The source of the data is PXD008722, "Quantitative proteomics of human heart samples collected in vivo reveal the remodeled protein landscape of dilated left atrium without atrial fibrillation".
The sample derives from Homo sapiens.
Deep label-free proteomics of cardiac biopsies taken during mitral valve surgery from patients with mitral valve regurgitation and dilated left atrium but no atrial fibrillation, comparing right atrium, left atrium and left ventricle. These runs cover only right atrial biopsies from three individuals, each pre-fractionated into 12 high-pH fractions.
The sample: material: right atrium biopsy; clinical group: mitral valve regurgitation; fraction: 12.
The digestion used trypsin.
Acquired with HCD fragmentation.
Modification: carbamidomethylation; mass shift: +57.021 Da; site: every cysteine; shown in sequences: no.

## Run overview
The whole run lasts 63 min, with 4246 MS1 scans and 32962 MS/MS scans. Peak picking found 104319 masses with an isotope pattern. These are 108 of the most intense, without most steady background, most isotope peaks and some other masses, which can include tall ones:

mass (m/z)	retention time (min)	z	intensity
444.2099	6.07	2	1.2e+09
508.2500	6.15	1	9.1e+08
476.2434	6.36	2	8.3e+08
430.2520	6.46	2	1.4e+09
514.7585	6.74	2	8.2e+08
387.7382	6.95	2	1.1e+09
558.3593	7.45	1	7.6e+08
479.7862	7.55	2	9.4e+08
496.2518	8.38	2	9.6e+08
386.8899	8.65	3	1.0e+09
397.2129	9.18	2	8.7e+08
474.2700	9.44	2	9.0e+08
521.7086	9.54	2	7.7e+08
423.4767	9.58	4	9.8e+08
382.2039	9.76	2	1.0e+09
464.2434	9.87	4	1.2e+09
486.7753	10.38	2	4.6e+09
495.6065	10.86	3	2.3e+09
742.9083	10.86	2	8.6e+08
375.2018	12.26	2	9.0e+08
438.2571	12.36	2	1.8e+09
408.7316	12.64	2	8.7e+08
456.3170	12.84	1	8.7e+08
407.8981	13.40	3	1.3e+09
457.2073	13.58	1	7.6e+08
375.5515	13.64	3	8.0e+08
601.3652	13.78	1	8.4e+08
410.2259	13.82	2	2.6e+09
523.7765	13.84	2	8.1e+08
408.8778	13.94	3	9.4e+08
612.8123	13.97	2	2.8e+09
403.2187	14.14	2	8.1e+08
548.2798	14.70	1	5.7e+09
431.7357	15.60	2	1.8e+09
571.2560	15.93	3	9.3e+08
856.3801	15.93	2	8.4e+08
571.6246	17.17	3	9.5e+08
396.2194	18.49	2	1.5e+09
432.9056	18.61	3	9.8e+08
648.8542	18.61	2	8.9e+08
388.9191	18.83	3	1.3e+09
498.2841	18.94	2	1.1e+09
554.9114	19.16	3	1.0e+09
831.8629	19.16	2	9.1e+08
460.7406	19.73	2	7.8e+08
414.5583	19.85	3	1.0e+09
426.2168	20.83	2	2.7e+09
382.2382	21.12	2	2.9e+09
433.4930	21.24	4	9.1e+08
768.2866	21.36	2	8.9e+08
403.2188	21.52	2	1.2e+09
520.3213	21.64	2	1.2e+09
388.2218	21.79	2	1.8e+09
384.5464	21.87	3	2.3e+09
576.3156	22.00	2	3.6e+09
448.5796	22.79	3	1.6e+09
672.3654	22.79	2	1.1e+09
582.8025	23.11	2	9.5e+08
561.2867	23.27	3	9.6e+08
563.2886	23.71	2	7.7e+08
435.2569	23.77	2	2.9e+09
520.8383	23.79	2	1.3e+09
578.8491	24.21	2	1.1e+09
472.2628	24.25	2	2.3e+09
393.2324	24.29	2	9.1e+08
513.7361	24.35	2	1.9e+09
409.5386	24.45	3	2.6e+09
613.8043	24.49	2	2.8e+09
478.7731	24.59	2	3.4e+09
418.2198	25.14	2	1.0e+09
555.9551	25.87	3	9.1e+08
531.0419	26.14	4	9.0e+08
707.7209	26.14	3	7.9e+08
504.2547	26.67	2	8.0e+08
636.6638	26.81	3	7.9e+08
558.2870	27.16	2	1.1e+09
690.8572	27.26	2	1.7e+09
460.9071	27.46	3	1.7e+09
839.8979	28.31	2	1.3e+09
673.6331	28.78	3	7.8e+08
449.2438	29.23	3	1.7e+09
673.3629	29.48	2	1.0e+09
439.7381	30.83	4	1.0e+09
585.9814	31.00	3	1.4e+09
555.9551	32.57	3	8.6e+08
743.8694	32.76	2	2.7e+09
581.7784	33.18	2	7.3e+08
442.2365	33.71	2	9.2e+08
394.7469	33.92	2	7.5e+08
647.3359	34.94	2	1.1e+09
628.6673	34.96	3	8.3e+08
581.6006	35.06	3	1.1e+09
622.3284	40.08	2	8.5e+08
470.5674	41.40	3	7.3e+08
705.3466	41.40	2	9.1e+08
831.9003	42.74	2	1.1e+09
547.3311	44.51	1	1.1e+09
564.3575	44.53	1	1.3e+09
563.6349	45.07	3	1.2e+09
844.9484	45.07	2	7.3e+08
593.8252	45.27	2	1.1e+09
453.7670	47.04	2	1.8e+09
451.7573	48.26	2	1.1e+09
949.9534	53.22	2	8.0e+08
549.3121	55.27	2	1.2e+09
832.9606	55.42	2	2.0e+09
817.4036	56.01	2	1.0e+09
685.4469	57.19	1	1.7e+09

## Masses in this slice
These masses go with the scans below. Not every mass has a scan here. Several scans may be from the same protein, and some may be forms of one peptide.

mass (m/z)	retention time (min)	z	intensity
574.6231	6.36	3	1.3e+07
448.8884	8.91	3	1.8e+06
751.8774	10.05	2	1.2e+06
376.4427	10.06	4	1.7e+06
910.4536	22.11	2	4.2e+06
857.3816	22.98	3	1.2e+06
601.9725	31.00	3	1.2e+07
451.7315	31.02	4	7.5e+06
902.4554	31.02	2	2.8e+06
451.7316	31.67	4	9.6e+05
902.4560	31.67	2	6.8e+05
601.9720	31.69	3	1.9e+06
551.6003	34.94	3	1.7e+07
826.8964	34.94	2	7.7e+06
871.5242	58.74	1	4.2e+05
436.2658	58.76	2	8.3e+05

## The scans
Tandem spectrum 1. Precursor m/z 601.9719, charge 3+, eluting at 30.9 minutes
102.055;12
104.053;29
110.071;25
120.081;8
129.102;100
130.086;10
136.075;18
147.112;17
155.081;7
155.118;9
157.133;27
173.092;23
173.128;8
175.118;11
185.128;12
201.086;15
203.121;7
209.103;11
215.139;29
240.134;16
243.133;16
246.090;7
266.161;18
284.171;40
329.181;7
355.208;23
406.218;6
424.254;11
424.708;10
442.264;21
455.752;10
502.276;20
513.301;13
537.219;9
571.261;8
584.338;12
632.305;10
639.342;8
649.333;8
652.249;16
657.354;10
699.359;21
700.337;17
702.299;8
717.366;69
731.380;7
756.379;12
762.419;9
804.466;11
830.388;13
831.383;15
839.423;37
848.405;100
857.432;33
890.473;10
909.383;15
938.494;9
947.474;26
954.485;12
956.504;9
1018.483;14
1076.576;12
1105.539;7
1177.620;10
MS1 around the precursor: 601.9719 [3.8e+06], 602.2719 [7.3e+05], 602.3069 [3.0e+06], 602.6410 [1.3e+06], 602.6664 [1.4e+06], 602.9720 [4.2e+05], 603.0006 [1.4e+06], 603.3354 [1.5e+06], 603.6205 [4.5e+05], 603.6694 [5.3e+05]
Ion assignments: {"147.112": "y1 +K", "284.171": "y2 +H", "355.208": "y3 +A", "502.276": "y4 +F", "717.366": "y6 +NT", "848.405": "y7 +M", "424.708": "y7^2+", "947.474": "y8 +V", "1105.539": "y10 +GT", "201.086": "b2 +AE", "329.181": "b3 +K", "442.264": "b4 +L", "513.301": "b5 +A", "584.338": "b6 +A", "699.359": "b7 +D", "756.379": "b8 +G", "857.432": "b9 +T", "956.504": "b10 +V", "129.102": "y1-H2O", "130.086": "y1-NH3", "266.161": "y2-H2O", "700.337": "y6-NH3", "830.388": "y7-H2O", "831.383": "y7-NH3", "424.254": "b4-H2O", "839.423": "b9-H2O", "938.494": "b10-H2O", "173.092": "a2", "157.133": "internal-LA-CO", "185.128": "internal-LA", "209.103": "internal-AH", "246.090": "internal-MN", "102.055": "imm E", "104.053": "imm M", "110.071": "imm H", "120.081": "imm F"}
Peptide: AEKLAADGTVMNTFAHK - secure
Another precursor seems to contribute: LEEAGGATSVQIEMNKK (3+, m/z 602.31): b2 243.133, y5 649.333, y6 762.419, y7 890.473, y9 1076.576, y10 1177.620

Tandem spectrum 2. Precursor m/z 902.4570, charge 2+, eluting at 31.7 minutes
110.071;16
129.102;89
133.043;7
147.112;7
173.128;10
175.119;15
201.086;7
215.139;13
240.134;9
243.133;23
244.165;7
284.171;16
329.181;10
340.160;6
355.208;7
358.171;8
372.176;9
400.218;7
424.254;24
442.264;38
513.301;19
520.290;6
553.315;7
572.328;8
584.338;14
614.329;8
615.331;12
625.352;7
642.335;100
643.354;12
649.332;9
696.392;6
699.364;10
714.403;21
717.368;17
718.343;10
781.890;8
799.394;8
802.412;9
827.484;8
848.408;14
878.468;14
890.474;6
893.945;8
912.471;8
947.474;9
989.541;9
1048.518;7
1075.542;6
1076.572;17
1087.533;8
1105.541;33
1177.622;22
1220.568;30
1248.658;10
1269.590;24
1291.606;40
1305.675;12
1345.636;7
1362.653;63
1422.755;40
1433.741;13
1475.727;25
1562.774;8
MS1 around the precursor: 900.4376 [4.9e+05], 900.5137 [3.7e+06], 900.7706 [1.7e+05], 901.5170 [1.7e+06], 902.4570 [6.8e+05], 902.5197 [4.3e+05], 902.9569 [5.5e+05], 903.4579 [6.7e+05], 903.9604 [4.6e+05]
Same neutral mass as scan 1, at another charge. Shared peaks include scan 1's b7, y1, y2, y3, y6, y7, y8 and y10.
Ion assignments: {"147.112": "y1 +K", "284.171": "y2 +H", "355.208": "y3 +A", "717.368": "y6 +NTF", "848.408": "y7 +M", "947.474": "y8 +V", "1048.518": "y9 +T", "1105.541": "y10 +G", "1220.568": "y11 +D", "1291.606": "y12 +A", "1362.653": "y13 +A", "1475.727": "y14 +L", "802.412": "y15^2+ +K", "201.086": "b2 +AE", "329.181": "b3 +K", "442.264": "b4 +L", "513.301": "b5 +A", "584.338": "b6 +A", "699.364": "b7 +D", "1087.533": "b11", "129.102": "y1-H2O", "424.254": "b4-H2O", "893.945": "precursor-NH3^2+", "110.071": "imm H"}
Peptide: AEKLAADGTVMNTFAHK - secure

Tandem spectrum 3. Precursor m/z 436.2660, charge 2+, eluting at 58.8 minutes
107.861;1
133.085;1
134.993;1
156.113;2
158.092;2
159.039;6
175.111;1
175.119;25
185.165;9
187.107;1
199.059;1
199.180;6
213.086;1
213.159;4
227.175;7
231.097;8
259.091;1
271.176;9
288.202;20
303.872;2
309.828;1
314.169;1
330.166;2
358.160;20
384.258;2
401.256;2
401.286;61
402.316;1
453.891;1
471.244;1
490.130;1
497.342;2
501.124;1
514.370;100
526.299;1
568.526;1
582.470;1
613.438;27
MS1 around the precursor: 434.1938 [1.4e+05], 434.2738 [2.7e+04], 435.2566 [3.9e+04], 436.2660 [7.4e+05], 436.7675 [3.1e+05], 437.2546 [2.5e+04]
Ion assignments: {"175.119": "y1 +R", "288.202": "y2 +L", "401.286": "y3 +I", "514.370": "y4 +L", "613.438": "y5 +V", "259.091": "b2 +EE", "358.160": "b3 +V", "471.244": "b4 +L", "158.092": "y1-NH3", "271.176": "y2-NH3", "384.258": "y3-NH3", "497.342": "y4-NH3", "231.097": "a2", "330.166": "a3", "185.165": "internal-VL-CO", "199.180": "internal-LI-CO", "213.159": "internal-VL", "227.175": "internal-LI"}
Peptide: EEVLILR - secure

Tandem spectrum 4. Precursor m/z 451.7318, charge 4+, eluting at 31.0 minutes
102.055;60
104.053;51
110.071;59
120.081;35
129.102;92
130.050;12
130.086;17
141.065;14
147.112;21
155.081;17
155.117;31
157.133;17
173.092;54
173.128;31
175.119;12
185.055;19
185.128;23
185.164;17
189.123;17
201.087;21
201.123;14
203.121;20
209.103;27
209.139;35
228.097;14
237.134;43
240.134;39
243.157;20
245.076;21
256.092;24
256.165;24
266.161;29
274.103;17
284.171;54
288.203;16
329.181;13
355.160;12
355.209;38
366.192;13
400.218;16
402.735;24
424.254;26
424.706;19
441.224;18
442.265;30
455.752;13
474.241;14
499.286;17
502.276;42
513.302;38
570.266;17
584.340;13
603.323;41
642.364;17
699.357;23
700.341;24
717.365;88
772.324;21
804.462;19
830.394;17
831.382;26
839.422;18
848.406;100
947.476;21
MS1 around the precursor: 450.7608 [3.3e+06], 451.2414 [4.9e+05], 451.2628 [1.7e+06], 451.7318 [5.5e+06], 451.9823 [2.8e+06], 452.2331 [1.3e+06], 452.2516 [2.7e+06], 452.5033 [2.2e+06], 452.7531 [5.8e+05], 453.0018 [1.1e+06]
Same neutral mass as scan 2, at another charge. The peaks in common include scan 2's b5, b6, y1, y2, y3, y6, y7 and y8.
Ion assignments: {"147.112": "y1 +K", "284.171": "y2 +H", "355.209": "y3 +A", "502.276": "y4 +F", "603.323": "y5 +T", "717.365": "y6 +N", "848.406": "y7 +M", "424.706": "y7^2+", "947.476": "y8 +V", "474.241": "y8^2+", "201.087": "b2 +AE", "329.181": "b3 +K", "442.265": "b4 +L", "513.302": "b5 +A", "584.340": "b6 +A", "129.102": "y1-H2O", "130.086": "y1-NH3", "266.161": "y2-H2O", "700.341": "y6-NH3", "830.394": "y7-H2O", "831.382": "y7-NH3", "424.254": "b4-H2O", "839.422": "b9-H2O", "173.092": "a2", "157.133": "internal-LA-CO", "173.128": "internal-TV-CO", "185.128": "internal-LA", "201.123": "internal-TV", "209.103": "internal-AH", "256.092": "internal-DGT-H2O", "256.165": "internal-LAA", "274.103": "internal-DGT", "102.055": "imm E", "104.053": "imm M", "110.071": "imm H", "120.081": "imm F"}
Peptide: AEKLAADGTVMNTFAHK - secure

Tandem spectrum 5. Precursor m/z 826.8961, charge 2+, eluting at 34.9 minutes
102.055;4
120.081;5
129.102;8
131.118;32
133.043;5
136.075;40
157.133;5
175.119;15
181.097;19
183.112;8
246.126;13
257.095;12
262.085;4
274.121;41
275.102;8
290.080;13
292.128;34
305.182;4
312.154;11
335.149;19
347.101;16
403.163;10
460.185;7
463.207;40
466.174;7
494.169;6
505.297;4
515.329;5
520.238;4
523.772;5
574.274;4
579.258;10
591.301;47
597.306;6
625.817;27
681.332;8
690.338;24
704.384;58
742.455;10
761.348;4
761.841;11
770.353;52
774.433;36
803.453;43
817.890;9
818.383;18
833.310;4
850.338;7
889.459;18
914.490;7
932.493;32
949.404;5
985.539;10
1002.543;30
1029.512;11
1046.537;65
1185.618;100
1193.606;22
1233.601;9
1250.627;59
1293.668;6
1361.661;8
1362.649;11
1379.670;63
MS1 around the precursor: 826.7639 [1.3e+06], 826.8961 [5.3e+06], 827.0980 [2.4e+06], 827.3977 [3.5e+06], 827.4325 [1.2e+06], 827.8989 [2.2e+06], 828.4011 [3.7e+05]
Ion assignments: {"175.119": "y1 +R", "335.149": "y2 +C", "463.207": "y3 +Q", "591.301": "y4 +K", "704.384": "y5 +L", "803.453": "y6 +V", "932.493": "y7 +E", "1046.537": "y8 +N", "523.772": "y8^2+", "1193.606": "y9 +F", "597.306": "y9^2+", "1250.627": "y10 +G", "625.817": "y10^2+", "1379.670": "y11 +E", "690.338": "y11^2+", "770.353": "y12^2+ +C", "274.121": "b2 +LC", "403.163": "b3 +E", "460.185": "b4 +G", "850.338": "b7 +FNE", "949.404": "b8 +V", "574.274": "y4-NH3", "914.490": "y7-H2O", "1029.512": "y8-NH3", "1233.601": "y10-NH3", "1361.661": "y11-H2O", "1362.649": "y11-NH3", "681.332": "y11-H2O^2+", "761.348": "y12-H2O^2+", "761.841": "y12-NH3^2+", "833.310": "b7-NH3", "246.126": "a2", "817.890": "precursor-H2O^2+", "818.383": "precursor-NH3^2+", "262.085": "internal-CE-CO", "290.080": "internal-CE", "347.101": "internal-CEG", "494.169": "internal-CEGF", "102.055": "imm E", "120.081": "imm F", "133.043": "imm C(cam)"}
Peptide: LCEGFNEVLKQCR - secure

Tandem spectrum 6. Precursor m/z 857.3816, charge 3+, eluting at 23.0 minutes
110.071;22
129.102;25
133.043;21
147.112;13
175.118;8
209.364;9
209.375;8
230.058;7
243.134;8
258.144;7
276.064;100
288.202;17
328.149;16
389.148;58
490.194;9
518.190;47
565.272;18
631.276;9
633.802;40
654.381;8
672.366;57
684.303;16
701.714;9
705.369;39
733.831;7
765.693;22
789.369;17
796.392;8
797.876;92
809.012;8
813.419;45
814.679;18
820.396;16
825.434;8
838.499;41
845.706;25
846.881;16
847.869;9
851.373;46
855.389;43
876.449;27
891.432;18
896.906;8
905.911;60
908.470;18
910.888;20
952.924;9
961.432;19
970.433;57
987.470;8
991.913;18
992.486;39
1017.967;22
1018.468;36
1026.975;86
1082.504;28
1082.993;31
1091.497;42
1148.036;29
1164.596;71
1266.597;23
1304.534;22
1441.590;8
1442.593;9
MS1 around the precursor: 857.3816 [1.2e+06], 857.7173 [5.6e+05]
Ion assignments: {"147.112": "y1 +K", "705.369": "y5", "820.396": "y6 +D", "891.432": "y7 +A", "992.486": "y8 +T", "565.272": "y9^2+ +H", "1266.597": "y10 +H", "633.802": "y10^2+", "797.876": "y13^2+ +GRD", "855.389": "y14^2+ +N(deam)", "905.911": "y15^2+ +T", "970.433": "y16^2+ +E", "1026.975": "y17^2+ +L", "1091.497": "y18^2+ +E", "1148.036": "y19^2+ +L", "765.693": "y19^3+", "276.064": "b2 +CD", "389.148": "b3 +L", "518.190": "b4 +E", "631.276": "b5 +L", "1304.534": "b11", "1441.590": "b12 +H", "129.102": "y1-H2O", "258.144": "y2-H2O", "789.369": "y13-NH3^2+", "846.881": "y14-NH3^2+", "896.906": "y15-H2O^2+", "961.432": "y16-H2O^2+", "1017.967": "y17-H2O^2+", "1018.468": "y17-NH3^2+", "1082.993": "y18-NH3^2+", "133.043": "a1", "490.194": "a4", "851.373": "precursor-H2O^3+", "243.134": "internal-LE", "110.071": "imm H", "1442.593": "b12 isotope"}
Peptide: CDLELETN(deam)GRDHHTADLCREK - secure

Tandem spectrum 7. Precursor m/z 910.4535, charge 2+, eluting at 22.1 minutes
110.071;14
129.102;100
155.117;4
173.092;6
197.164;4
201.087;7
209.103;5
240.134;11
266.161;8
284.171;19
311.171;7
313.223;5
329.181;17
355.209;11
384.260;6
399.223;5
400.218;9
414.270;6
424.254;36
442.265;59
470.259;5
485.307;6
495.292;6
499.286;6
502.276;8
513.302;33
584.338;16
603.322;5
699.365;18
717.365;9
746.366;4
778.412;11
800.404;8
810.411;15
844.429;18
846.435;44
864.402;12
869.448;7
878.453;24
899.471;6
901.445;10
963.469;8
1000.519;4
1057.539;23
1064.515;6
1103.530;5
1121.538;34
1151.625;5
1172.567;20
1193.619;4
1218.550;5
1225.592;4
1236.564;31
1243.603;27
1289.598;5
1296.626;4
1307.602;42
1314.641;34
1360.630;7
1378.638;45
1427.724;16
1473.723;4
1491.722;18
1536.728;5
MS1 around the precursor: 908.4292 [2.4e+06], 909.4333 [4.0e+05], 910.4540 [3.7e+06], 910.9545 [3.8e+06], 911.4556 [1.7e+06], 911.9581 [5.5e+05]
Compared with scan 2, the neutral mass is about 15.99 Da heavier. Recurring here: that scan's b3, b4, b5, b6, b7, y2, y3 and y6. Shifted by that mass: scan 2's b11 to 1103.530, y7 to 864.402, y8 to 963.469, y9 to 1064.515, y10 to 1121.538.
Ion assignments: {"284.171": "y2 +HK", "355.209": "y3 +A", "502.276": "y4 +F", "603.322": "y5 +T", "717.365": "y6 +N", "864.402": "y7 +M(ox)", "963.469": "y8 +V", "1064.515": "y9 +T", "1121.538": "y10 +G", "1236.564": "y11 +D", "1307.602": "y12 +A", "1378.638": "y13 +A", "1491.722": "y14 +L", "746.366": "y14^2+", "810.411": "y15^2+ +K", "201.087": "b2 +AE", "329.181": "b3 +K", "442.265": "b4 +L", "513.302": "b5 +A", "584.338": "b6 +A", "699.365": "b7 +D", "1103.530": "b11", "1536.728": "b15", "129.102": "y1-H2O", "266.161": "y2-H2O", "800.404": "y7-CH4SO", "899.471": "y8-CH4SO", "1000.519": "y9-CH4SO", "1057.539": "y10-CH4SO", "1172.567": "y11-CH4SO", "1218.550": "y11-H2O", "1243.603": "y12-CH4SO", "1289.598": "y12-H2O", "1314.641": "y13-CH4SO", "1360.630": "y13-H2O", "1427.724": "y14-CH4SO", "1473.723": "y14-H2O", "778.412": "y15-CH4SO^2+", "311.171": "b3-H2O", "424.254": "b4-H2O", "495.292": "b5-H2O", "173.092": "a2", "414.270": "a4", "485.307": "a5", "878.453": "precursor-CH4SO^2+", "901.445": "precursor-H2O^2+", "209.103": "internal-AH", "313.223": "internal-KLA", "384.260": "internal-KLAA", "110.071": "imm H"}
Peptide: AEKLAADGTVM(ox)NTFAHK - secure

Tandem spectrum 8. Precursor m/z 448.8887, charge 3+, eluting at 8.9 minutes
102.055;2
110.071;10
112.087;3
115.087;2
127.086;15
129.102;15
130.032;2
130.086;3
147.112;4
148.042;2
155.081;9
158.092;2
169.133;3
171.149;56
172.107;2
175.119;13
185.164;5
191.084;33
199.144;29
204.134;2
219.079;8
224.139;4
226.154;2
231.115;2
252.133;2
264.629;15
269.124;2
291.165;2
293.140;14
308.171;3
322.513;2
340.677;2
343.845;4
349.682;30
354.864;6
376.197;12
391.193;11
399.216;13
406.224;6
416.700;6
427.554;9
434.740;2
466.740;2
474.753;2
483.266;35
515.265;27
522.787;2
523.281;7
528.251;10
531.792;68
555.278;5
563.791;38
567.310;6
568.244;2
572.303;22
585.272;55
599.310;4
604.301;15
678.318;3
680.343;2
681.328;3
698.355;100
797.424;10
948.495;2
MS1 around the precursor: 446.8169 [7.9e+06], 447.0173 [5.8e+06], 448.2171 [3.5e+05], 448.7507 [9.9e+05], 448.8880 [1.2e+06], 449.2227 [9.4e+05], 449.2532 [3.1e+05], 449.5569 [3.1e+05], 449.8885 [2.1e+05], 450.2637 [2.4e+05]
Ion assignments: {"175.119": "y1 +R", "466.740": "y8^2+", "515.265": "y9^2+ +P", "343.845": "y9^3+", "563.791": "y10^2+ +P", "376.197": "y10^3+", "599.310": "y11^2+ +A", "219.079": "b2 +M(ox)A", "158.092": "y1-NH3", "483.266": "y4-CH4SO", "434.740": "y8-CH4SO^2+", "531.792": "y10-CH4SO^2+", "555.278": "y10-NH3^2+", "567.310": "y11-CH4SO^2+", "155.081": "b2-CH4SO", "252.133": "b3-CH4SO", "191.084": "a2", "427.554": "precursor-CH4SO^3+", "112.087": "imm R-NH3"}
Peptide: M(ox)APPASRAPQM(ox)R - probable

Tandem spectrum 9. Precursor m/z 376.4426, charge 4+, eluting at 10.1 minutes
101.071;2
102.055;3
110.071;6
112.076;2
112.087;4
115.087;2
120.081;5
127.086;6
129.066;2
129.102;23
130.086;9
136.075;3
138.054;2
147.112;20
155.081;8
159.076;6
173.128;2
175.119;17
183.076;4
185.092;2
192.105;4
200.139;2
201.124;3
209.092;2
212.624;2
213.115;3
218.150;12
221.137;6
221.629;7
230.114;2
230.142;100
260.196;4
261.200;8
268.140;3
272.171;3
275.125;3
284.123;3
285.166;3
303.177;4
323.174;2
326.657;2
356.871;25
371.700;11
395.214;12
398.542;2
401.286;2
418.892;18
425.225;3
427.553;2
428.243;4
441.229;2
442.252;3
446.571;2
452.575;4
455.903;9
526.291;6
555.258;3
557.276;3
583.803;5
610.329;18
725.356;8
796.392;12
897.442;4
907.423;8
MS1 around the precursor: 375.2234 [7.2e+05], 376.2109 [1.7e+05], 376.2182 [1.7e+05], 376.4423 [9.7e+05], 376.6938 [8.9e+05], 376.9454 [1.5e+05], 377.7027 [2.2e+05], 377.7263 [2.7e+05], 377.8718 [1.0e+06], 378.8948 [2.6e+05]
Ion assignments: {"175.119": "y1 +R", "230.142": "y3^2+ +QR", "192.105": "y4^3+ +D", "323.174": "y5^2+ +A", "371.700": "y6^2+ +P", "428.243": "y7^2+ +L", "356.871": "y9^3+ +GR", "395.214": "y10^3+ +D", "418.892": "y11^3+ +A", "452.575": "y12^3+ +T", "442.252": "y3-NH3", "221.629": "y3-NH3^2+", "557.276": "y4-NH3", "526.291": "y9-NH3^2+", "583.803": "y10-NH3^2+", "185.092": "b2-CH4SO", "284.123": "internal-PAD", "285.166": "internal-QR", "101.071": "imm Q", "112.087": "imm R-NH3"}
Peptide: M(ox)TADGRLPADQRR - secure

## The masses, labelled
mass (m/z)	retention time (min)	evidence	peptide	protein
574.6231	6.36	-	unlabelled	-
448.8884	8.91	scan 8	M(ox)APPASRAPQM(ox)R	CHCHD2 (or a close relative)
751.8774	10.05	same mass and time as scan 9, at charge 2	M(ox)TADGRLPADQRR	SLC25A11
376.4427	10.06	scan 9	M(ox)TADGRLPADQRR	SLC25A11
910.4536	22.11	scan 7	AEKLAADGTVM(ox)NTFAHK	HSPB7
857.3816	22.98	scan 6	CDLELETN(deam)GRDHHTADLCREK	TGM2
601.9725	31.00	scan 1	AEKLAADGTVMNTFAHK	HSPB7
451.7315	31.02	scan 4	AEKLAADGTVMNTFAHK	HSPB7
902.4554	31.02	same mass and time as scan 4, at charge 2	AEKLAADGTVMNTFAHK	HSPB7
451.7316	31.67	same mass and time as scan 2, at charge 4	AEKLAADGTVMNTFAHK	HSPB7
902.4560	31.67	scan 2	AEKLAADGTVMNTFAHK	HSPB7
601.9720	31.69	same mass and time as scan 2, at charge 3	AEKLAADGTVMNTFAHK	HSPB7
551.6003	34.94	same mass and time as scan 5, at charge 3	LCEGFNEVLKQCR	CHCHD2
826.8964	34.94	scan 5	LCEGFNEVLKQCR	CHCHD2
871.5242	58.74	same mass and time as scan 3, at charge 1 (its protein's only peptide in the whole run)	EEVLILR	MYO5B (or a close relative) (rests on one peptide)
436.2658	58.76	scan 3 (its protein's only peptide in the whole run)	EEVLILR	MYO5B (or a close relative) (rests on one peptide)

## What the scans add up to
- Scans 5 and 8: 2 peptides of Coiled-coil-helix-coiled-coil-helix domain-containing protein 2 (CHCHD2, Q9Y6H1). These scans cover residues 12-23 and 133-145 of its 151 residues. 1 of the peptides could also come from a close relative.